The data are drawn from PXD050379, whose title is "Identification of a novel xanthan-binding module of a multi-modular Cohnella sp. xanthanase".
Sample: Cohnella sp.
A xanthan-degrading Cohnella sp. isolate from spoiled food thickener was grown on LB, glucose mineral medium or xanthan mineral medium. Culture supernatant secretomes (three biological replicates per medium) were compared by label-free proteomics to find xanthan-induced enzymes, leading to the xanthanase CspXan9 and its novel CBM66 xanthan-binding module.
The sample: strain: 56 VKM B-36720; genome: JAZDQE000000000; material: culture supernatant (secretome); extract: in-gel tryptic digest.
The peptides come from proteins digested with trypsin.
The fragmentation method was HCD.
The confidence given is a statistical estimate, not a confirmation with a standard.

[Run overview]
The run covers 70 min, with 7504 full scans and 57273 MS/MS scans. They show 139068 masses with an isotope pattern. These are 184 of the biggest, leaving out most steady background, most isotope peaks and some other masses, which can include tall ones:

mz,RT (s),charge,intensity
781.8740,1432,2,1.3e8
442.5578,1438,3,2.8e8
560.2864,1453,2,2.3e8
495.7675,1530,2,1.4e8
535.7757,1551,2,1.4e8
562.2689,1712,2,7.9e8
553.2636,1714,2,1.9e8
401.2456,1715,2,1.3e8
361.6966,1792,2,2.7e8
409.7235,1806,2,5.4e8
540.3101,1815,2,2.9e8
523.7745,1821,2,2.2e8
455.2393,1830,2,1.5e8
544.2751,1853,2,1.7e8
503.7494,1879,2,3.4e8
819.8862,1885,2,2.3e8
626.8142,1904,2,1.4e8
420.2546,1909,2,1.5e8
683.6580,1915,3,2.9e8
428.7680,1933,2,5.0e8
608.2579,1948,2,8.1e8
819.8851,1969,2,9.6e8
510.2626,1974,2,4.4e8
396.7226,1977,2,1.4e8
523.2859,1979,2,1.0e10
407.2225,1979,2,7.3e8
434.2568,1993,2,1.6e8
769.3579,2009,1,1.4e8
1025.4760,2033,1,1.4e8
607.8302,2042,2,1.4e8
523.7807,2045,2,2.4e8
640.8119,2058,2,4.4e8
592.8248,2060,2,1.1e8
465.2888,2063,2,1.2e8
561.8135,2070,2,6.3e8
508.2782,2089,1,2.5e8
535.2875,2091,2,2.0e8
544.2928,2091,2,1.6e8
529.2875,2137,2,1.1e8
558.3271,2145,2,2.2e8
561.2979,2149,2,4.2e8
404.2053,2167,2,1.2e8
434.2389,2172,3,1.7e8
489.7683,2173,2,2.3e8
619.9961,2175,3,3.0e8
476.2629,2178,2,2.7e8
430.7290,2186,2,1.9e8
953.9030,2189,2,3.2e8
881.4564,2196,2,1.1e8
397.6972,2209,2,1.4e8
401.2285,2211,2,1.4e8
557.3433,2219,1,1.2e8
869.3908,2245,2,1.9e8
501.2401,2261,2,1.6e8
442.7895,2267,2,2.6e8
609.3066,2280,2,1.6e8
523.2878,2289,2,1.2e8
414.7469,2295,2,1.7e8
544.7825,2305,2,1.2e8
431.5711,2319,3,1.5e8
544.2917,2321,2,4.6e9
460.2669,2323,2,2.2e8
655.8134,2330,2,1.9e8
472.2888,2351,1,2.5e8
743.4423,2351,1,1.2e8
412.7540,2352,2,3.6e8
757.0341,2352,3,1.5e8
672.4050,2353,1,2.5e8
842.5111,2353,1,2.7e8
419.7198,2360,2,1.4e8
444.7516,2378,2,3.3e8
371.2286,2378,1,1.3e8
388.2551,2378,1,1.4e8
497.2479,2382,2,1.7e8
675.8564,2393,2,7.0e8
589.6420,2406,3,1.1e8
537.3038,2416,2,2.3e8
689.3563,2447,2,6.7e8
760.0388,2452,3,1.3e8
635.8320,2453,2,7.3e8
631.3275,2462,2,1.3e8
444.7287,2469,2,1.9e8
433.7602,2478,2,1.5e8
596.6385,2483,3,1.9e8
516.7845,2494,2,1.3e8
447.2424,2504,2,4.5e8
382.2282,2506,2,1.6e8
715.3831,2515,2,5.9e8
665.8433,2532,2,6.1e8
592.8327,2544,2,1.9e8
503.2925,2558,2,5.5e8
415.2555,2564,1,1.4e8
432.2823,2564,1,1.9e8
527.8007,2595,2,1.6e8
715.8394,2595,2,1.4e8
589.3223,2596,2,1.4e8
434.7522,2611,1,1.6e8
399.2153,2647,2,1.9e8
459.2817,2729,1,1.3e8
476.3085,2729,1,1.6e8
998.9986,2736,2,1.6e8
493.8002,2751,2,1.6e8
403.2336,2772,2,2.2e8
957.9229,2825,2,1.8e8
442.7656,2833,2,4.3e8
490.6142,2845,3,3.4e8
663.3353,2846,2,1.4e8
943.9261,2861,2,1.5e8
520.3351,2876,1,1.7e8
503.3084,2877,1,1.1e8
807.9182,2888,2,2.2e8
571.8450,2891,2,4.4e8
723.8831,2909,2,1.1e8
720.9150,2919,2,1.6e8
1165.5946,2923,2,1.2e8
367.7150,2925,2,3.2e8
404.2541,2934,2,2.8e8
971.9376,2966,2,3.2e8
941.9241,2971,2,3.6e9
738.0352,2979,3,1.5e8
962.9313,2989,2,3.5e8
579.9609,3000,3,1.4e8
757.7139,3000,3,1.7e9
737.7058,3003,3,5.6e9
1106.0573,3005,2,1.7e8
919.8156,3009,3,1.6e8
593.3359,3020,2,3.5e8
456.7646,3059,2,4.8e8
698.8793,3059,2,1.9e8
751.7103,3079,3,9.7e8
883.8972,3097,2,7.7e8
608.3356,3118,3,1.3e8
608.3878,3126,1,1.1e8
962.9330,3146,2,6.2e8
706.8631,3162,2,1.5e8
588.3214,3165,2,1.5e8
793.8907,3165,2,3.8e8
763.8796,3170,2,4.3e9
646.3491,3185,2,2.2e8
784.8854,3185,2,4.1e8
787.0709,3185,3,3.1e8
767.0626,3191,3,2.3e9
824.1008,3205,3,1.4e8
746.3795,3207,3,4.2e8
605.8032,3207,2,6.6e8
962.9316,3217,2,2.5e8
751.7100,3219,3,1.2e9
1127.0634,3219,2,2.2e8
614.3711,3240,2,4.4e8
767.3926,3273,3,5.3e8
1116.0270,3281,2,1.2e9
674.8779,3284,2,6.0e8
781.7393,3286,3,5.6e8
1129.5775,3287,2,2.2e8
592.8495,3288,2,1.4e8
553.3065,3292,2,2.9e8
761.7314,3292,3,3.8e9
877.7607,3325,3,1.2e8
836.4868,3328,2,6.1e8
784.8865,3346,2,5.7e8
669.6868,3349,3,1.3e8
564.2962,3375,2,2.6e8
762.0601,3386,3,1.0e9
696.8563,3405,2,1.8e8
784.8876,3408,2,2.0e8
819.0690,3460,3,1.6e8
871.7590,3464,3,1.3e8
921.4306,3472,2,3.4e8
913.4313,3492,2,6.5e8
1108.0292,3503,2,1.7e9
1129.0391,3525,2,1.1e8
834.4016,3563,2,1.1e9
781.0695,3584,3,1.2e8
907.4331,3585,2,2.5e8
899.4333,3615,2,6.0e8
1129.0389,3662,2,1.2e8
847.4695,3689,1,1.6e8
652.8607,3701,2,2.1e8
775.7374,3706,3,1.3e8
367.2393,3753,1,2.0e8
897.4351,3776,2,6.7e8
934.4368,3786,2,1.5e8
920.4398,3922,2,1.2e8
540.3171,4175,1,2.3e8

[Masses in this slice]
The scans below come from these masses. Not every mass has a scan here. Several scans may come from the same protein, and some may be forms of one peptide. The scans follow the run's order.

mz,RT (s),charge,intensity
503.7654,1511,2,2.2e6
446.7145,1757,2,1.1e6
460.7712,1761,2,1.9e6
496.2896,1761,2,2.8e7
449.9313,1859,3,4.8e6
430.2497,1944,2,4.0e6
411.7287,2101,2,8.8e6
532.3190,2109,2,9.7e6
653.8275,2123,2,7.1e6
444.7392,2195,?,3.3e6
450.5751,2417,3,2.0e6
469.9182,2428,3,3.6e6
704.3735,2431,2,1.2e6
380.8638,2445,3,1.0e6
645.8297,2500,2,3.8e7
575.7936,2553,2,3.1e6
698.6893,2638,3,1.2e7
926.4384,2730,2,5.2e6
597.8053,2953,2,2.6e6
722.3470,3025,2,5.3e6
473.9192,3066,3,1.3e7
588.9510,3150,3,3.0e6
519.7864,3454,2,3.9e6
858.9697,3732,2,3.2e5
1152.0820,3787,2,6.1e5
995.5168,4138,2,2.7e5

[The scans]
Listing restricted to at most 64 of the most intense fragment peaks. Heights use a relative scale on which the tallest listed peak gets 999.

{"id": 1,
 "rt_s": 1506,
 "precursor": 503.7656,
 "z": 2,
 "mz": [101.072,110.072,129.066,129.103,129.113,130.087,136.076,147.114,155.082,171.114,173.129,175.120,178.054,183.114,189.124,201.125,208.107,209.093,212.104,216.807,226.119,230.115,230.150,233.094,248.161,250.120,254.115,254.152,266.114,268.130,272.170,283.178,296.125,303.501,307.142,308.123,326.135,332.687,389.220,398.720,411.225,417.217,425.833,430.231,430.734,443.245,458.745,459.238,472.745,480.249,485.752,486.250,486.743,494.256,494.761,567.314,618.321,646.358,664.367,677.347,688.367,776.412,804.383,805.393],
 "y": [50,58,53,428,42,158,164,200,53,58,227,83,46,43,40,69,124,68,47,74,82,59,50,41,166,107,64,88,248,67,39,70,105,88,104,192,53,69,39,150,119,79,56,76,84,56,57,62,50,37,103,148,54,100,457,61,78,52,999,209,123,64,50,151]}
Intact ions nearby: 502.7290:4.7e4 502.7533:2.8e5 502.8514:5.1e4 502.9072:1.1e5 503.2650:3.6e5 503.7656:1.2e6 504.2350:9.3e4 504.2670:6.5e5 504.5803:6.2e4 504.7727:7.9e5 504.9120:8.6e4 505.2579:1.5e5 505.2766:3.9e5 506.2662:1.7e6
Explained peaks:
147.114: y1
248.161: y2
677.347: y6
776.412: y7
129.066: b2
230.115: b3
430.231: b5
129.103: y1-H2O
130.087: y1-NH3
230.150: y2-H2O
458.745: y9-H2O++
459.238: y9-NH3++
212.104: b3-H2O
101.072: a2
494.256: precursor-H2O++
494.761: precursor-H2O++ iso1
Likeliest peptide: AGTVTNDVTK with an M+1 precursor 99%

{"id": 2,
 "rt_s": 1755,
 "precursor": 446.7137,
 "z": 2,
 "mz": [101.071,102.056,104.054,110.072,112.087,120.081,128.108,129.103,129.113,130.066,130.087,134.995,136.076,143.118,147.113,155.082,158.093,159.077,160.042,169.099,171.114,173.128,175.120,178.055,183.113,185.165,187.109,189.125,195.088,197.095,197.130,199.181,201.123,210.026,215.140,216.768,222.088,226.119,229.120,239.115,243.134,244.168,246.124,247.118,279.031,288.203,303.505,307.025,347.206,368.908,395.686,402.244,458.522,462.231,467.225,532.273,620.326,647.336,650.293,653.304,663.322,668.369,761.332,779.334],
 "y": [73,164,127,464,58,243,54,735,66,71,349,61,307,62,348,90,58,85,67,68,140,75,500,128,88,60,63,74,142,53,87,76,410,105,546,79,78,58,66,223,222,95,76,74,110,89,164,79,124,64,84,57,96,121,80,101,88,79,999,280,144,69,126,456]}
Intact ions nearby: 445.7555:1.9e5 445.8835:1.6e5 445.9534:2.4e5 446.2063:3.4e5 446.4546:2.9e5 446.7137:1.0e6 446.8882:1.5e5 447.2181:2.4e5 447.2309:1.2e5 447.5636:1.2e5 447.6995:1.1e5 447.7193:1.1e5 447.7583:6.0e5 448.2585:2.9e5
Explained peaks:
175.120: y1
347.206: y3
462.231: y4
650.293: y6
779.334: y7
243.134: b2
158.093: y1-NH3
761.332: y7-H2O
215.140: a2
102.056: immonium E
104.054: immonium M
112.087: immonium R-NH3
129.113: immonium R
Likeliest peptide: IEGMDTAR 85%

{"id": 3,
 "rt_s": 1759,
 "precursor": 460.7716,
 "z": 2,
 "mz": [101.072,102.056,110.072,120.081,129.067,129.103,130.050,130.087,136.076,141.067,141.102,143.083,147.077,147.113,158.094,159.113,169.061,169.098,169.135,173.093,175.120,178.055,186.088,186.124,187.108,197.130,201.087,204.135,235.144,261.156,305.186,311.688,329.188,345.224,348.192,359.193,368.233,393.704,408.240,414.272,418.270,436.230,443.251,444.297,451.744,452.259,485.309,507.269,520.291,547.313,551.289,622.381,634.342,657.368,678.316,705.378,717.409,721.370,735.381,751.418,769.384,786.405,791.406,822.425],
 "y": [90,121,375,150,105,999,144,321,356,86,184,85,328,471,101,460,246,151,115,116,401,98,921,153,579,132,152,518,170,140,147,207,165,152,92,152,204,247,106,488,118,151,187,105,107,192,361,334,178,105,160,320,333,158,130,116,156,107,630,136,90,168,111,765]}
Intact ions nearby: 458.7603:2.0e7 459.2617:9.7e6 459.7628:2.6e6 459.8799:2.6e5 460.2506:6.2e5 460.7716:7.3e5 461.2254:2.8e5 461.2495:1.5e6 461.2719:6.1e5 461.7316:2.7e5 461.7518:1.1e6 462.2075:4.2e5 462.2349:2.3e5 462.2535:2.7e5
Explained peaks:
147.113: y1
204.135: y2
414.272: y4
485.309: y5
311.688: y6++
368.233: y7++
186.088: b2
436.230: b4
507.269: b5
717.409: b7
129.103: y1-H2O
130.087: y1-NH3
186.124: y2-H2O
187.108: y2-NH3
169.061: b2-NH3
158.094: a2
452.259: precursor-NH3++
101.072: immonium Q
110.072: immonium H
Likeliest peptide: GQIHAPIGK 99%

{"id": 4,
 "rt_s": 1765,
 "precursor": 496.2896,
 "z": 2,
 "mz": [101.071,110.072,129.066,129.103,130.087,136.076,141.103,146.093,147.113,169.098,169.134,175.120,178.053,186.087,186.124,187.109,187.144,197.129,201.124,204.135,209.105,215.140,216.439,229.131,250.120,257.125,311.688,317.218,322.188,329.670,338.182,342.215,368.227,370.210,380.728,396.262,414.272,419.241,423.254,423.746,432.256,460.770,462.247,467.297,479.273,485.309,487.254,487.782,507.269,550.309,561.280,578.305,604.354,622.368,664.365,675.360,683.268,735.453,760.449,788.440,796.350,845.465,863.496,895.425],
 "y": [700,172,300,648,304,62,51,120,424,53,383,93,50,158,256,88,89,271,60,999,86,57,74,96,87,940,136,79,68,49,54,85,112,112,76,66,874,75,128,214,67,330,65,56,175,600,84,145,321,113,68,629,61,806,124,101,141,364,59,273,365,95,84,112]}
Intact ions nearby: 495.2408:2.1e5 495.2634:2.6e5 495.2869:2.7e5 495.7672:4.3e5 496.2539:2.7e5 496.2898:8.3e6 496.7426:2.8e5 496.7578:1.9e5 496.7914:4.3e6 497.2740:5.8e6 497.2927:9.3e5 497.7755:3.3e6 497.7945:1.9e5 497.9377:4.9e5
Compared with scan 3, this peptide measures about 71.04 Da heavier. The two peak together, so the shorter may have broken off the longer in the ion source. Recurring here: that scan's y1, y2, y4, y5, y6++ and y7++. Moved by the same mass: that scan's b2 to 257.125 (b3 here), b4 to 507.269 (b5 here), b5 to 578.305 (b6 here), b7 to 788.440 (b8 here).
Explained peaks:
147.113: y1
204.135: y2
317.218: y3
414.272: y4
485.309: y5
622.368: y6
311.688: y6++
735.453: y7
368.227: y7++
432.256: y8++
460.770: y9++
129.066: b2
257.125: b3
370.210: b4
507.269: b5
578.305: b6
675.360: b7
338.182: b7++
788.440: b8
845.465: b9
129.103: y1-H2O
130.087: y1-NH3
186.124: y2-H2O
187.109: y2-NH3
396.262: y4-H2O
423.746: y8-NH3++
561.280: b6-NH3
329.670: b7-NH3++
101.071: a2
229.131: a3
342.215: a4
479.273: a5
550.309: a6
760.449: a8
141.103: internal AP-CO
169.098: internal AP
186.087: internal GQ
209.105: internal HA
322.188: internal IHA
419.241: internal IHAP
110.072: immonium H
Likeliest peptide: AGQIHAPIGK 99%

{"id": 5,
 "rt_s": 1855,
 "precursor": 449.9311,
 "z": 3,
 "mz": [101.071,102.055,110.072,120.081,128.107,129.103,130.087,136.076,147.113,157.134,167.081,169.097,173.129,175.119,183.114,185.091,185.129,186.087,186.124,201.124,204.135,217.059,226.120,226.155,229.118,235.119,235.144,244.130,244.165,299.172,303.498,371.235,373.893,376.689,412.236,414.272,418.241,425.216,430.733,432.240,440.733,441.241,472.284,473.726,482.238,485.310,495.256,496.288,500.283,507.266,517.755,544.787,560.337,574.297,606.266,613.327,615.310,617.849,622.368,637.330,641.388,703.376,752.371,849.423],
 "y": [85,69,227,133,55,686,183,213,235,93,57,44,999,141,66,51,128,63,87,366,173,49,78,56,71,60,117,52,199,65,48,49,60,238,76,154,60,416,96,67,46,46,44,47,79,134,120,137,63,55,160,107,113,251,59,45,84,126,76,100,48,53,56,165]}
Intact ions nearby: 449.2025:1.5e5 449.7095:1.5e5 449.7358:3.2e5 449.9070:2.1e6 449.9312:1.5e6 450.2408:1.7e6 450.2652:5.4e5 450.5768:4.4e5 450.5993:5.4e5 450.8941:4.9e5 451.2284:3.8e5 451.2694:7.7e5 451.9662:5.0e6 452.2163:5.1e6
Against scan 4, the neutral mass is about 356.21 Da heavier. Recurring here: scan 4's y1, y2, y4, y5 and y6. Shifted by that mass: that scan's b3 to 613.327 (b6 here).
Explained peaks:
147.113: y1
204.135: y2
414.272: y4
485.310: y5
622.368: y6
496.288: y10++
560.337: y11++
373.893: y11+++
617.849: y12++
412.236: y12+++
229.118: b2
613.327: b6
432.240: b8++
129.103: y1-H2O
130.087: y1-NH3
186.124: y2-H2O
201.124: a2
299.172: internal GQI
101.071: immonium Q
110.072: immonium H
Likeliest peptide: LDKAGQIHAPIGK 99%

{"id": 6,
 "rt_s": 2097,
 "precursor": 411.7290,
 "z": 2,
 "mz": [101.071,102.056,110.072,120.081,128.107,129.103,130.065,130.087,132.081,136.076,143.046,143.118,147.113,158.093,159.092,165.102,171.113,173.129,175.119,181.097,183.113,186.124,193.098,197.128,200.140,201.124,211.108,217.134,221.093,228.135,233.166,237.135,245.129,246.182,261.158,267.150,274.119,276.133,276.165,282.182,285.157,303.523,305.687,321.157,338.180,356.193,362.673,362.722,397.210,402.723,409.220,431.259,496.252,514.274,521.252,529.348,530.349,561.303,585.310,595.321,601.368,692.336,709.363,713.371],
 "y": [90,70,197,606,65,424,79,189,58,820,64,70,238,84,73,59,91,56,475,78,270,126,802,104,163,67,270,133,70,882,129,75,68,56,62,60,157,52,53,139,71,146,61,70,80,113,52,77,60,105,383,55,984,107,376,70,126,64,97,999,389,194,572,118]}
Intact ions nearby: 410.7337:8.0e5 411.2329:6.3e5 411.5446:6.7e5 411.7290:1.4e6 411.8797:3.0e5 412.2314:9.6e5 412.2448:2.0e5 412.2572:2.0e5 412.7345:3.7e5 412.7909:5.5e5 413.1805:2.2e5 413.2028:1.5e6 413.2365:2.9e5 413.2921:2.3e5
Explained peaks:
175.119: y1
338.180: y2
409.220: y3
496.252: y4
595.321: y5
709.363: y6
228.135: b2
158.093: y1-NH3
321.157: y2-NH3
692.336: y6-NH3
211.108: b2-NH3
397.210: b4-NH3
200.140: a2
402.723: precursor-H2O++
136.076: immonium Y
Likeliest peptide: LNVSAYR 99%

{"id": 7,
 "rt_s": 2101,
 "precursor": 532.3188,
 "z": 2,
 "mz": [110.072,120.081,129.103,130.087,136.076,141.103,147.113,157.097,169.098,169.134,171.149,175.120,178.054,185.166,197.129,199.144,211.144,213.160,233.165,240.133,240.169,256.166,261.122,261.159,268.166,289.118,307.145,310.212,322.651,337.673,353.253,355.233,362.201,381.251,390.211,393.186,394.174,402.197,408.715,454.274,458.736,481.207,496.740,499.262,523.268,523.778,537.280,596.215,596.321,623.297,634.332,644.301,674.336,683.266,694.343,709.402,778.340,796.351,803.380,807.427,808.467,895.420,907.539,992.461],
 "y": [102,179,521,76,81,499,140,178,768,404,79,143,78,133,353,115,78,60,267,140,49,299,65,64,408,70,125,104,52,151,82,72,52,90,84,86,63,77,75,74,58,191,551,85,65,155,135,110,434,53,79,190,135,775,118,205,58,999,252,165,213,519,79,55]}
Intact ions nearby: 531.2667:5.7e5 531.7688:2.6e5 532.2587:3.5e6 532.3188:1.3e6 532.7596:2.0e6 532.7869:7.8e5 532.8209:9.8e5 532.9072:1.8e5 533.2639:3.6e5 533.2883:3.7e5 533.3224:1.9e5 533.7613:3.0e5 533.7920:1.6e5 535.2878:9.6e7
Explained peaks:
147.113: y1
362.201: y4
499.262: y5
596.321: y6
709.402: y7
808.467: y8
907.539: y9
454.274: y9++
157.097: b2
256.166: b3
355.233: b4
130.087: y1-NH3
129.103: a2
310.212: internal VLP
110.072: immonium H
Likeliest peptide: GVVVLPHGTGK 99%

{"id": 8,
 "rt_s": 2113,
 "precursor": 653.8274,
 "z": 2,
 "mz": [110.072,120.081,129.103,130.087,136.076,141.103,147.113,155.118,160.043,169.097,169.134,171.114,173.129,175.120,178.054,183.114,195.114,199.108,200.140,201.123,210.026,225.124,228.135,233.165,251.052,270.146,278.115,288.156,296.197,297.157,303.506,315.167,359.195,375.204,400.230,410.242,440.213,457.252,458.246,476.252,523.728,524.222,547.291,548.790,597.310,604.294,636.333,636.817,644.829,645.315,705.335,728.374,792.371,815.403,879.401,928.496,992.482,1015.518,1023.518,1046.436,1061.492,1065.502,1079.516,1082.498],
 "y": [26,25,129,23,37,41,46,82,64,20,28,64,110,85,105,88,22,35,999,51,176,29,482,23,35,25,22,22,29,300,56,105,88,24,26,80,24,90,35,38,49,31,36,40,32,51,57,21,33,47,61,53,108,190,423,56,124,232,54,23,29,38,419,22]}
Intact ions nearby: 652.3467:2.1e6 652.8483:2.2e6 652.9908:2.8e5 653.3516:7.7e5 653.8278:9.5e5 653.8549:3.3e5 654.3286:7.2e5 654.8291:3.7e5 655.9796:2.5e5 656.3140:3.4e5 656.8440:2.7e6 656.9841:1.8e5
Explained peaks:
175.120: y1
400.230: y4
457.252: y5
604.294: y6
705.335: y7
792.371: y8
879.401: y9
992.482: y10
1079.516: y11
228.135: b2
315.167: b3
1061.492: b11
728.374: y8-CH4SO
815.403: y9-CH4SO
1015.518: y11-CH4SO
297.157: b3-H2O
410.242: b4-H2O
200.140: a2
644.829: precursor-H2O++
645.315: precursor-NH3++
173.129: internal IS-CO
183.114: internal IS-H2O
201.123: internal IS
270.146: internal SIS-H2O
288.156: internal SIS
Likeliest peptide: NISISSTM[Oxidation]GPGAR 99%

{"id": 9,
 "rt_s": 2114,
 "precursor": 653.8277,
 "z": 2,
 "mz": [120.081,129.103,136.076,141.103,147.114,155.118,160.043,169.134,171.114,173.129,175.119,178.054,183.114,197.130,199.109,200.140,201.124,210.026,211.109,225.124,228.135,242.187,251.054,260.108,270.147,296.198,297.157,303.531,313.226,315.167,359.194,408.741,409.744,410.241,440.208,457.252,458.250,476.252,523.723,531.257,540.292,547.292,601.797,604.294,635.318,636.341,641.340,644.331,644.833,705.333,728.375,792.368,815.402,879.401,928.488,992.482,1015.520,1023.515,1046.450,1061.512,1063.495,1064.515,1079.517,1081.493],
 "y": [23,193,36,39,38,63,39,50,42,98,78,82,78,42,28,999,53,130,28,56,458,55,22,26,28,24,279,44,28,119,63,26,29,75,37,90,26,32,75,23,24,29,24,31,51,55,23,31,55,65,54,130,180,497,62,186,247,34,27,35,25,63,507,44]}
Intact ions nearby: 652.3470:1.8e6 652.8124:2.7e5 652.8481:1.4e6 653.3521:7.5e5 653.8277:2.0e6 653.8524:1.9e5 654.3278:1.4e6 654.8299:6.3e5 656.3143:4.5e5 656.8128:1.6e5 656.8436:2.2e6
Same precursor as scan 8 and at about the same time. The peaks in common include that scan's y1, y5, y6, y7, y8, y9, y10 and y11.
Explained peaks:
175.119: y1
457.252: y5
604.294: y6
705.333: y7
792.368: y8
879.401: y9
440.208: y9++
992.482: y10
1079.517: y11
228.135: b2
315.167: b3
540.292: y6-CH4SO
641.340: y7-CH4SO
728.375: y8-CH4SO
815.402: y9-CH4SO
928.488: y10-CH4SO
1015.520: y11-CH4SO
531.257: y11-H2O++
211.109: b2-NH3
297.157: b3-H2O
410.241: b4-H2O
200.140: a2
173.129: internal IS-CO
183.114: internal IS-H2O
201.124: internal IS
Likeliest peptide: NISISSTM[Oxidation]GPGAR 99%

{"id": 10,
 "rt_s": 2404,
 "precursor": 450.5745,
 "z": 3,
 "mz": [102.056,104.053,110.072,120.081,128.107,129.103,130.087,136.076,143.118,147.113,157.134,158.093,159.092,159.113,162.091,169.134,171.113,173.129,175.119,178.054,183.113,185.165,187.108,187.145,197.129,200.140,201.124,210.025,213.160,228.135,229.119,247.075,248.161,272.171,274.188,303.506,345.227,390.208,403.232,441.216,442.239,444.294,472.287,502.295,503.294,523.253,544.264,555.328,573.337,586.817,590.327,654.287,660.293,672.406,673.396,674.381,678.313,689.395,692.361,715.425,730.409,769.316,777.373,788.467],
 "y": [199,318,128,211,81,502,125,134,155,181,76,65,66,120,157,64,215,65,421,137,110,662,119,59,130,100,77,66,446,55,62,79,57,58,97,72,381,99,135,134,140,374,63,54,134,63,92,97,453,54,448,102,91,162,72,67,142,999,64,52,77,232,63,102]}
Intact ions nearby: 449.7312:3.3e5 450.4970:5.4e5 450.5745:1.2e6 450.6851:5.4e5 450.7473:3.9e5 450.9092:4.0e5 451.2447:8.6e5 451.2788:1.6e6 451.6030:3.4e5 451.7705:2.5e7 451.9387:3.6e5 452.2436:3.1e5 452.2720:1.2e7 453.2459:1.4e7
Explained peaks:
175.119: y1
274.188: y2
345.227: y3
444.294: y4
573.337: y5
672.406: y6
200.140: b2
678.313: b6
777.373: b7
158.093: y1-NH3
555.328: y5-H2O
183.113: b2-NH3
102.056: immonium E
120.081: immonium F
Likeliest peptide: AKFDESVEVAVR 99%

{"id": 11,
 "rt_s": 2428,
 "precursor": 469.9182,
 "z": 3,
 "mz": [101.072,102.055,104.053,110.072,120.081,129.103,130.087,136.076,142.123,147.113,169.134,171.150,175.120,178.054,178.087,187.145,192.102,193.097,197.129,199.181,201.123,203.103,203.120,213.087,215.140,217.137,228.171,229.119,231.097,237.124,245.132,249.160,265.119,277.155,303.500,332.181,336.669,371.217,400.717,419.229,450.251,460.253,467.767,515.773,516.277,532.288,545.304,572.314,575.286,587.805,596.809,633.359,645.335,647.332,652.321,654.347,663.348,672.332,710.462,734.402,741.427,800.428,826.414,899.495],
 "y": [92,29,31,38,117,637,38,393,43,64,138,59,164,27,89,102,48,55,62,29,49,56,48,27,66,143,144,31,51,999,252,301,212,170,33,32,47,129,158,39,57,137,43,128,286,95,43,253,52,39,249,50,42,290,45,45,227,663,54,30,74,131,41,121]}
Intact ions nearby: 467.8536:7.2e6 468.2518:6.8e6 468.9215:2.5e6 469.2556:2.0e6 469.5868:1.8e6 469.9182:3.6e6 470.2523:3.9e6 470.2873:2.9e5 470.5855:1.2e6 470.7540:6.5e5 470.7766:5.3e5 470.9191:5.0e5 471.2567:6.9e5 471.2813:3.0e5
Explained peaks:
175.120: y1
460.253: y4
672.332: y6
336.669: y6++
800.428: y7
400.717: y7++
899.495: y8
450.251: y8++
515.773: y9++
572.314: y10++
265.119: b2
645.335: y11-NH3++
237.124: a2
201.123: internal VE-CO
213.087: internal PD
217.137: internal LM-CO
228.171: internal VK
229.119: internal VE
245.132: internal LM
249.160: internal YL-CO
277.155: internal YL
102.055: immonium E
104.053: immonium M
136.076: immonium Y
Likeliest peptide: TYLMVKPDGVER 99%

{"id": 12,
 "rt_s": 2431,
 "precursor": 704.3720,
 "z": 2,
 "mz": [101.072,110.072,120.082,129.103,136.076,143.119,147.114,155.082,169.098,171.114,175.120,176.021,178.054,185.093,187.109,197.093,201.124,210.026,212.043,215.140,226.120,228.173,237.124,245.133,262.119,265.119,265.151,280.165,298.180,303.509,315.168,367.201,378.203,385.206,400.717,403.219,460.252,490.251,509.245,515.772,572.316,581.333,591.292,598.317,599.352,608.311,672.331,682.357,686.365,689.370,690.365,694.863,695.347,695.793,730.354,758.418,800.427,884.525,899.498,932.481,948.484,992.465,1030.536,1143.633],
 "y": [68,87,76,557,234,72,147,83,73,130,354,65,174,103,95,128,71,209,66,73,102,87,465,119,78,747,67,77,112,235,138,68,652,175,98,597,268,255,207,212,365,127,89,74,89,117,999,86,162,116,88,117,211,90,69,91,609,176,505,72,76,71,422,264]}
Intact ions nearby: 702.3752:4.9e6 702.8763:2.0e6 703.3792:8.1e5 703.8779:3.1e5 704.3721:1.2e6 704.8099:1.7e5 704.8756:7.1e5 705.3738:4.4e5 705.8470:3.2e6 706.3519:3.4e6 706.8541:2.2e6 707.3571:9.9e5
Same neutral mass as scan 11, in a different charge state and at about the same time. Shared peaks include scan 11's y1, y4, y6, y7, y7++, y8, y9++ and y10++.
Explained peaks:
175.120: y1
460.252: y4
672.331: y6
800.427: y7
400.717: y7++
899.498: y8
1030.536: y9
515.772: y9++
572.316: y10++
265.119: b2
378.203: b3
509.245: b4
608.311: b5
948.484: b8
237.124: a2
228.173: internal VK
245.133: internal LM
136.076: immonium Y
Likeliest peptide: TYLMVKPDGVER 99%

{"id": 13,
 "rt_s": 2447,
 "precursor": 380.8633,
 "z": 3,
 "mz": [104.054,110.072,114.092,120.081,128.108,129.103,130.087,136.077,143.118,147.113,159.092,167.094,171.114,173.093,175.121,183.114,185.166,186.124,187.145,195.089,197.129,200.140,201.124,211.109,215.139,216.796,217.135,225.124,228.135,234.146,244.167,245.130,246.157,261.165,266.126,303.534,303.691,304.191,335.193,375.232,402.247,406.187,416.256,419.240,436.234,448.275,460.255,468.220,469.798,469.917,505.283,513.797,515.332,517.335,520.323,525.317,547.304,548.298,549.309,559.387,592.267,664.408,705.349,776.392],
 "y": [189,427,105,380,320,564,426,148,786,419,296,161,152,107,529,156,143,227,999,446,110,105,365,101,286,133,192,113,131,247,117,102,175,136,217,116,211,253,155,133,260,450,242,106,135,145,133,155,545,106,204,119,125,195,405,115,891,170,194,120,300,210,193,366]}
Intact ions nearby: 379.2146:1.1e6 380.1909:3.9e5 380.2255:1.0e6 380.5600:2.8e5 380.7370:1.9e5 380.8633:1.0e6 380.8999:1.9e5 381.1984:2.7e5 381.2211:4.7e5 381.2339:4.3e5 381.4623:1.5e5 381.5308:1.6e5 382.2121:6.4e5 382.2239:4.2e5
Explained peaks:
175.121: y1
246.157: y2
406.187: y3
592.267: y4
705.349: y5
776.392: y6
171.114: b2
228.135: b3
436.234: b5
549.309: b6
143.118: a2
200.140: a3
266.126: internal GHA
110.072: immonium H
159.092: immonium W
Likeliest peptide: GLGHAIWC[Carbamidomethyl]AR 99%

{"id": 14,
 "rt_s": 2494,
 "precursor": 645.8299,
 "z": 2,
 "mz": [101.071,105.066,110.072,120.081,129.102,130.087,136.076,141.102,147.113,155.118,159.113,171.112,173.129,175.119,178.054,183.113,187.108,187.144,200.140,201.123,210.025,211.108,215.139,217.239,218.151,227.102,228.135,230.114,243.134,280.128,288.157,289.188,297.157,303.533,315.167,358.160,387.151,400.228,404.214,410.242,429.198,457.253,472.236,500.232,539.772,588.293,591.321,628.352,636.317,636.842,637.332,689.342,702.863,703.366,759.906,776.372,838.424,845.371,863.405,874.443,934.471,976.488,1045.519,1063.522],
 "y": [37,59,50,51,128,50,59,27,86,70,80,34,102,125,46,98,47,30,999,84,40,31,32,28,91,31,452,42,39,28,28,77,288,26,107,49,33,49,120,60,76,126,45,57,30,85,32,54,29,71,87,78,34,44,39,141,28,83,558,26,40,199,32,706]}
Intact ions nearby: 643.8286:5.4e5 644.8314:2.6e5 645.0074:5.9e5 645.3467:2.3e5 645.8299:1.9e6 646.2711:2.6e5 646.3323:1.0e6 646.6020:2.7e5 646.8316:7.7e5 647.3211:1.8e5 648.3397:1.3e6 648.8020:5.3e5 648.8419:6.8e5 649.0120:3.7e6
Compared with scan 8, the neutral mass is about 16.00 Da lighter. Recurring here: that scan's b2, b3, y1, y4 and y5. Shifted by that mass: scan 8's y6 to 588.293, y7 to 689.342, y8 to 776.372, y9 to 863.405, y10 to 976.488.
Explained peaks:
175.119: y1
400.228: y4
457.253: y5
588.293: y6
689.342: y7
776.372: y8
863.405: y9
976.488: y10
1063.522: y11
228.135: b2
315.167: b3
703.366: b7
1045.519: y11-H2O
211.108: b2-NH3
297.157: b3-H2O
410.242: b4-H2O
200.140: a2
173.129: internal IS-CO
183.113: internal IS-H2O
201.123: internal IS
288.157: internal SIS
Likeliest peptide: NISISSTMGPGAR 99%

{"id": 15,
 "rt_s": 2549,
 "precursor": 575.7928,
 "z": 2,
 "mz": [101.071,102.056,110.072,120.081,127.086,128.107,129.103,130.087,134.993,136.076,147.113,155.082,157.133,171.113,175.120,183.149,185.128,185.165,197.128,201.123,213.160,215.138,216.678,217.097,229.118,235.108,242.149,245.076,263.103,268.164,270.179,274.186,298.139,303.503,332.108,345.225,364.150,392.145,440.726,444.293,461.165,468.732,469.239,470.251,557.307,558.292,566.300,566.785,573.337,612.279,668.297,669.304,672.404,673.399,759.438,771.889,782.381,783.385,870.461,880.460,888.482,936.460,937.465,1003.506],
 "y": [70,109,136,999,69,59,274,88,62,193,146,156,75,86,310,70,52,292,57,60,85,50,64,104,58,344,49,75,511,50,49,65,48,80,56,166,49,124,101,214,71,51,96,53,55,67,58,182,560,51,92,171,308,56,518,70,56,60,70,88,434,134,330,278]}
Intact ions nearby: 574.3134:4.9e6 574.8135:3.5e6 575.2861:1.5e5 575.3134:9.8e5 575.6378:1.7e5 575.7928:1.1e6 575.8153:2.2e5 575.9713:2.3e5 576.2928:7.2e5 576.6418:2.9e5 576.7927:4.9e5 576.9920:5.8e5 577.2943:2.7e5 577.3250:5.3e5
Against scan 10, this peptide measures about 199.13 Da lighter. Shared peaks include scan 10's y1, y2, y3, y4, y5 and y6.
Explained peaks:
175.120: y1
274.186: y2
345.225: y3
444.293: y4
573.337: y5
672.404: y6
759.438: y7
888.482: y8
1003.506: y9
263.103: b2
392.145: b3
870.461: y8-H2O
461.165: b4-H2O
235.108: a2
364.150: a3
566.785: precursor-H2O++
171.113: internal VA
201.123: internal VE-CO
229.118: internal VE
245.076: internal DE
270.179: internal VAV
332.108: internal DES
102.056: immonium E
120.081: immonium F
Likeliest peptide: FDESVEVAVR 99%

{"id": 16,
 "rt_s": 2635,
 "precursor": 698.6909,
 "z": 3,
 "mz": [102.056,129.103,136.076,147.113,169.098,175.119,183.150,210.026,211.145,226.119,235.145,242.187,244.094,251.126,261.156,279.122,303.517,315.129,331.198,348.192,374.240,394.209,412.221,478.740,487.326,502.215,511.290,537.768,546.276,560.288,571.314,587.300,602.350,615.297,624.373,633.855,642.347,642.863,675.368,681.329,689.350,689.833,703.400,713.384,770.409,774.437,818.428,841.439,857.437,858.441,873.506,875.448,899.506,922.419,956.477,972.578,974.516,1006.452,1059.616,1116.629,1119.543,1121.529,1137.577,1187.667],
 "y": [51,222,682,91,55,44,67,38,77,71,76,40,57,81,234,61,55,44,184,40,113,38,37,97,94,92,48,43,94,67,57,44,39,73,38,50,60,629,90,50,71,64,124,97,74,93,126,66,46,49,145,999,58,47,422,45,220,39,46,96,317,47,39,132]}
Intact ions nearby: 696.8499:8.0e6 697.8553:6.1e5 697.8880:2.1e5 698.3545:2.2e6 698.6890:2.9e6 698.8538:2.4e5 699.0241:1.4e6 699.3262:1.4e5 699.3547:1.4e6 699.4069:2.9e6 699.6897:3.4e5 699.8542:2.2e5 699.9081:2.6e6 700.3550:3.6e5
Explained peaks:
147.113: y1
261.156: y2
374.240: y3
487.326: y4
602.350: y5
703.400: y6
818.428: y7
875.448: y8
974.516: y9
1137.577: y10
242.187: b2
571.314: b5
642.347: b6
713.384: b7
770.409: b8
841.439: b9
956.477: b10
478.740: b10++
1119.543: b11
129.103: y1-H2O
857.437: y8-H2O
560.288: y10-H2O++
348.192: b7-H2O++
412.221: b9-H2O++
244.094: internal GAD
315.129: internal AGAD
102.056: immonium E
136.076: immonium Y
858.441: y8-H2O iso1
Likeliest peptide: LKEAEAAGADYVGDTDLINK with an M+1 precursor 99%

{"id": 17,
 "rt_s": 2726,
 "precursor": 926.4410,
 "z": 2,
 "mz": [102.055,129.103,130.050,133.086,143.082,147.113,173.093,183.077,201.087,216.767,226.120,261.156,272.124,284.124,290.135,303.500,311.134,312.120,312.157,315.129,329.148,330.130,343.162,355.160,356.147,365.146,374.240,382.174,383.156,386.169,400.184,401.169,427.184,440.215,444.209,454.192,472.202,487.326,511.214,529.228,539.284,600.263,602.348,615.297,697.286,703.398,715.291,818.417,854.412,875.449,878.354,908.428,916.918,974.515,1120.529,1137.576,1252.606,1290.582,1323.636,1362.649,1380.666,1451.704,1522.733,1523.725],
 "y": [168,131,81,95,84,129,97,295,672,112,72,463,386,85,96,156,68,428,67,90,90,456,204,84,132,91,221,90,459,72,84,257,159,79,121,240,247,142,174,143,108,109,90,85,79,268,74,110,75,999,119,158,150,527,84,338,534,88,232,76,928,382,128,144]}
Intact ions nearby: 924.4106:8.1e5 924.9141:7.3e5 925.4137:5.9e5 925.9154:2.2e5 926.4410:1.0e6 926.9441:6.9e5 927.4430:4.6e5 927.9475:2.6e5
Explained peaks:
147.113: y1
261.156: y2
374.240: y3
487.326: y4
602.348: y5
703.398: y6
818.417: y7
875.449: y8
974.515: y9
1137.576: y10
1252.606: y11
1323.636: y12
1380.666: y13
1451.704: y14
1522.733: y15
201.087: b2
330.130: b3
401.169: b4
472.202: b5
529.228: b6
600.263: b7
715.291: b8
878.354: b9
129.103: y1-H2O
1362.649: y13-H2O
183.077: b2-H2O
312.120: b3-H2O
383.156: b4-H2O
454.192: b5-H2O
511.214: b6-H2O
697.286: b8-H2O
102.055: a1
173.093: a2
444.209: a5
143.082: internal AA
272.124: internal AEA
315.129: internal AGAD
329.148: internal EAAG
343.162: internal AEAA
1523.725: y15 iso1
Likeliest peptide: EAEAAGADYVGDTDLINK 99%

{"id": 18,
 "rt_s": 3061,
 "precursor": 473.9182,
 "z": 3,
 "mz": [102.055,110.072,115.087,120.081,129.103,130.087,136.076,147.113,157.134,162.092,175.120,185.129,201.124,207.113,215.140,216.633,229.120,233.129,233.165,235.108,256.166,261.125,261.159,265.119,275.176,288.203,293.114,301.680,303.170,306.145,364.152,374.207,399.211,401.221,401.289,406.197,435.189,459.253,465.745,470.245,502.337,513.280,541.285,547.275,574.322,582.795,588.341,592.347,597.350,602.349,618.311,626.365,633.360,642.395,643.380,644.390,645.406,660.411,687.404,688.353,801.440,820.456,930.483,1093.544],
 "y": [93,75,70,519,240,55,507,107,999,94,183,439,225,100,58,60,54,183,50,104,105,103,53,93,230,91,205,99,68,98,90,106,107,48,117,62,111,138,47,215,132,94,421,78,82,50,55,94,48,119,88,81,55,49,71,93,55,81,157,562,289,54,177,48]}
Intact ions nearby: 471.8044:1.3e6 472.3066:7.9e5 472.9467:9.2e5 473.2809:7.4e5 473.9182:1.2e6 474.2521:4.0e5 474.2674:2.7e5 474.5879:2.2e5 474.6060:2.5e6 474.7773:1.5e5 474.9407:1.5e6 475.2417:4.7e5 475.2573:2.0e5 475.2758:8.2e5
Explained peaks: none made
Likeliest peptide: unassigned

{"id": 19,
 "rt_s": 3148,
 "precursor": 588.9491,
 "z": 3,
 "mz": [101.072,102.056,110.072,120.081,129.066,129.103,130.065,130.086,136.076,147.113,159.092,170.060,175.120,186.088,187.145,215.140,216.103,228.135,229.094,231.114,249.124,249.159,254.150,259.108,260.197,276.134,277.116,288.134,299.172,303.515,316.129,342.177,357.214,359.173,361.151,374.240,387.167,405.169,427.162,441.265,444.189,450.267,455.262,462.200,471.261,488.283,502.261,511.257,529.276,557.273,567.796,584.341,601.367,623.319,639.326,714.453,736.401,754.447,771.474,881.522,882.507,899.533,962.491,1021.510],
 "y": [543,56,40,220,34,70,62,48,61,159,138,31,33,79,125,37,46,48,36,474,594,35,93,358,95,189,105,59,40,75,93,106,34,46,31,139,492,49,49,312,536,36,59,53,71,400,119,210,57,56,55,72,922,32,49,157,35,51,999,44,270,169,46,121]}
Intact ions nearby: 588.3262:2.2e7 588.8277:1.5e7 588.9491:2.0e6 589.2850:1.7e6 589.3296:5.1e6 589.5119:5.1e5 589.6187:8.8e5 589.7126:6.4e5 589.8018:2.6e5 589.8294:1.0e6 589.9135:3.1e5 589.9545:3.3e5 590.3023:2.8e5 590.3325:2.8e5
Explained peaks:
175.120: y1
502.261: y4
639.326: y5
1021.510: y9
511.257: y9++
567.796: y10++
316.129: b2
427.162: b3-H2O
288.134: a2
102.056: immonium E
110.072: immonium H
159.092: immonium W
Likeliest peptide: WEEWLPDGLHPTER 90%
Likely co-fragmented peptide: EFQGILNNLK (2+, m/z 588.33): y1 147.113, y2 260.197, y3 374.240, b4 462.200, y4 488.283, y5 601.367, y6 714.453, y7 771.474, y8 899.533

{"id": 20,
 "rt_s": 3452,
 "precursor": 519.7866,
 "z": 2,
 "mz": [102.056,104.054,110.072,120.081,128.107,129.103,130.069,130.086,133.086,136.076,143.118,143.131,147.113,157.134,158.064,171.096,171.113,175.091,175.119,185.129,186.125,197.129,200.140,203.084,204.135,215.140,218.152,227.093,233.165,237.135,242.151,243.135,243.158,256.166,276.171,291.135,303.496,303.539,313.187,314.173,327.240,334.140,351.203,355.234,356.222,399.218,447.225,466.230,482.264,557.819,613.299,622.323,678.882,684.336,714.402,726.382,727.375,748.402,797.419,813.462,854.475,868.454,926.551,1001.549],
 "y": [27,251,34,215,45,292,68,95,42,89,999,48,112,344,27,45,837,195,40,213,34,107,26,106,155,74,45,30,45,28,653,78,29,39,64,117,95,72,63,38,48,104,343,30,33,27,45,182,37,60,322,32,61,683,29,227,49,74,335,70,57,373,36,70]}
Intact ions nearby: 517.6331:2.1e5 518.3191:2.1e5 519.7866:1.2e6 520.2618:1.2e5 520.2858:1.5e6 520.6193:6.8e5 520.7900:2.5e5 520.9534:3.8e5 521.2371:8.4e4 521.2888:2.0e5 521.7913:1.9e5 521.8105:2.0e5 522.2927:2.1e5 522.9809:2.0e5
Explained peaks:
147.113: y1
204.135: y2
351.203: y3
466.230: y4
613.299: y5
684.336: y6
797.419: y7
399.218: y7++
868.454: y8
171.113: b2
242.151: b3
355.234: b4
129.103: y1-H2O
130.086: y1-NH3
186.125: y2-H2O
482.264: y9-H2O++
143.118: a2
327.240: a4
157.134: internal LA-CO
185.129: internal LA
256.166: internal ALA
334.140: internal AFD
447.225: internal LAFD
120.081: immonium F
Likeliest peptide: GLALAFDFGK 99%

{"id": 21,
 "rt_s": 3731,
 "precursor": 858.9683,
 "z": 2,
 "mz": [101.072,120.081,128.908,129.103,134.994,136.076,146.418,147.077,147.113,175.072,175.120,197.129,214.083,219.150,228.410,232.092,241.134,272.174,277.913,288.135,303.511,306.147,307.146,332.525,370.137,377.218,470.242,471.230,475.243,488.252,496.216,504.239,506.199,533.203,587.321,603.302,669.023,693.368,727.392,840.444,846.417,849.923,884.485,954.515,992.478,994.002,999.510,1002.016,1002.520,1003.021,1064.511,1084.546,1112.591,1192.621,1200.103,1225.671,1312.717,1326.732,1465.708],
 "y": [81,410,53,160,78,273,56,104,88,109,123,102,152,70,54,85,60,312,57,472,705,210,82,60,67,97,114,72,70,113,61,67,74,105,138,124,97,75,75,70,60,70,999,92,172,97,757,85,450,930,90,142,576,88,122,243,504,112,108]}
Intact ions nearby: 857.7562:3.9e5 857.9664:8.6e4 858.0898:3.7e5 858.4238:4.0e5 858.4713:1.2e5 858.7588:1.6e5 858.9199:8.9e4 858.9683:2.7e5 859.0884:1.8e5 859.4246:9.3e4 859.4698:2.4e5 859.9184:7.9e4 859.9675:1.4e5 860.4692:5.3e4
Explained peaks:
175.120: y1
504.239: y4
603.302: y5
884.485: y8
999.510: y9
1112.591: y10
1225.671: y11
1312.717: y12
306.147: b3
288.135: b3-H2O
587.321: b6-H2O
120.081: immonium F
Likeliest peptide: GTFVSLIDPALVEEAR 99%

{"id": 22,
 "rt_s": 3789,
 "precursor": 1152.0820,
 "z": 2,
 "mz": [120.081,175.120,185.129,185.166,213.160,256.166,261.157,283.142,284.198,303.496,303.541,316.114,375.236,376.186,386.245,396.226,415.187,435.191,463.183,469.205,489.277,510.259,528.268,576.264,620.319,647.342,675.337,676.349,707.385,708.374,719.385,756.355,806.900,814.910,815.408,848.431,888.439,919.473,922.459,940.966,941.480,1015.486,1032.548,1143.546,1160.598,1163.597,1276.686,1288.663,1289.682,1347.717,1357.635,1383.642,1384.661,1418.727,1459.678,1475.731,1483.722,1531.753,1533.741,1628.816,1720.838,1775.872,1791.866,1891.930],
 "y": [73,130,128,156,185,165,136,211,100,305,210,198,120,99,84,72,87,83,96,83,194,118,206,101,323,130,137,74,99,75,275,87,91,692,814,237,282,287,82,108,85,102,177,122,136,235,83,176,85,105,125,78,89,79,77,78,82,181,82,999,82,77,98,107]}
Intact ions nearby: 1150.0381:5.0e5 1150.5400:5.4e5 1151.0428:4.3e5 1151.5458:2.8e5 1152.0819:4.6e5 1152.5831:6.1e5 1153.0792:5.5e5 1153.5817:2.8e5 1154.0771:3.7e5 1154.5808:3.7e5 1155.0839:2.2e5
Explained peaks:
175.120: y1
375.236: y3
489.277: y4
620.319: y5
719.385: y6
848.431: y7
919.473: y8
1032.548: y9
1160.598: y10
1288.663: y11
1531.753: y14
1628.816: y15
814.910: y15++
1775.872: y16
888.439: y16++
213.160: b2
284.198: b3
528.268: b5
675.337: b6
1015.486: b10
1143.546: b11
1384.661: b13
510.259: b5-H2O
185.166: a2
647.342: a6
185.129: internal LA
316.114: internal AED
463.183: internal AEDF
469.205: internal PGGEQ
120.081: immonium F
815.408: y15++ iso1
Likeliest peptide: LVAEDFPGGEQQLAEVMNSLR 99%

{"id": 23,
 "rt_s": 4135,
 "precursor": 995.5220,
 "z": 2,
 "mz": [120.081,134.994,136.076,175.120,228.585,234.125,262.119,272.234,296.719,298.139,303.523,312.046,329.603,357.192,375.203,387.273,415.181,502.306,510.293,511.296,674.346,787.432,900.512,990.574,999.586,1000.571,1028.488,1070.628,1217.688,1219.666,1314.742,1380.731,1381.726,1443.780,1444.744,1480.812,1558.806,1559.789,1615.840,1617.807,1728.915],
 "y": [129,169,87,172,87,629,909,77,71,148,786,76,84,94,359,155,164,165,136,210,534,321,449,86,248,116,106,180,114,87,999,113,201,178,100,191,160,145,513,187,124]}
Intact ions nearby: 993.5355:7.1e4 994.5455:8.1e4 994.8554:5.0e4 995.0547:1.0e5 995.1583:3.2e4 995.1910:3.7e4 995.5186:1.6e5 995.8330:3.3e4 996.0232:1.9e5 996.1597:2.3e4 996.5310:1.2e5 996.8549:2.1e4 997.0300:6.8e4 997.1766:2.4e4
Explained peaks:
175.120: y1
387.273: y3
502.306: y4
674.346: y6
787.432: y7
900.512: y8
999.586: y9
1070.628: y10
1217.688: y11
1314.742: y12
1443.780: y13
1558.806: y14
1615.840: y15
1728.915: y16
262.119: b2
375.203: b3
357.192: b3-H2O
234.125: a2
415.181: internal IGDE
120.081: immonium F
Likeliest peptide: NFIGDEPFAVLLGDDIVR 99%

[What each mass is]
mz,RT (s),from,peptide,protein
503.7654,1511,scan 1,AGTVTNDVTK with an M+1 precursor,rplA
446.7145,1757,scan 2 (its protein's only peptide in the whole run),IEGMDTAR,rsfS (rests on one peptide)
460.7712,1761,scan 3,GQIHAPIGK,rplA
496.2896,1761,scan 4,AGQIHAPIGK,rplA
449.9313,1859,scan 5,LDKAGQIHAPIGK,rplA
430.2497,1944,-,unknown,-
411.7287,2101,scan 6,LNVSAYR,rplA
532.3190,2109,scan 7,GVVVLPHGTGK,rplA
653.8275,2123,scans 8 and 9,NISISSTM[Oxidation]GPGAR,rplA
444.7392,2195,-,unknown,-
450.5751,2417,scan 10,AKFDESVEVAVR,rplA
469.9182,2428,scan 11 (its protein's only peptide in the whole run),TYLMVKPDGVER,ndk (rests on one peptide)
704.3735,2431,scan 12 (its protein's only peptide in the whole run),TYLMVKPDGVER,ndk (rests on one peptide)
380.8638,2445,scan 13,GLGHAIWC[Carbamidomethyl]AR,galU
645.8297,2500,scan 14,NISISSTMGPGAR,rplA
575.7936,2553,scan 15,FDESVEVAVR,rplA
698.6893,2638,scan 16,LKEAEAAGADYVGDTDLINK with an M+1 precursor,rplA
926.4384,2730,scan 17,EAEAAGADYVGDTDLINK,rplA
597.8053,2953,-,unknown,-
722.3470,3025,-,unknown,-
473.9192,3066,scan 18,unknown,-
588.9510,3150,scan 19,WEEWLPDGLHPTER,SGNH/GDSL hydrolase family protein (A0ABT6TLL5)
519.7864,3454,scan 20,GLALAFDFGK,SGNH/GDSL hydrolase family protein (A0ABT6TLL5)
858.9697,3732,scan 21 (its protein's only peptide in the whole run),GTFVSLIDPALVEEAR,GntR family transcriptional regulator (A0ABT6TJ49) (rests on one peptide)
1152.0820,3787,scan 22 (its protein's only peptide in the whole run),LVAEDFPGGEQQLAEVMNSLR,Uncharacterized protein (A0ABT6TLR5) (rests on one peptide)
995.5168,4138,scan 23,NFIGDEPFAVLLGDDIVR,galU

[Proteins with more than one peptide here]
- Scans 1, 3, 4, 5, 6, 7, 8, 9, 10, 14, 15, 16 and 17: 11 peptides of Large ribosomal subunit protein uL1 (rplA, A0ABT6T9A1, Cohnella hashimotonis). These scans cover residues 36-47, 61-71, 84-103, 142-151, 165-177 and 211-230 of its 231 residues.
- Scans 13 and 23: 2 peptides of UTP--glucose-1-phosphate uridylyltransferase (galU, A0ABT6TWU1, Cohnella hashimotonis). These scans cover residues 108-135 of its 291 residues.
- Scans 19 and 20: 2 peptides of SGNH/GDSL hydrolase family protein (KB449_17740, A0ABT6TLL5, Cohnella hashimotonis). These scans cover residues 186-199 and 292-301 of its 374 residues.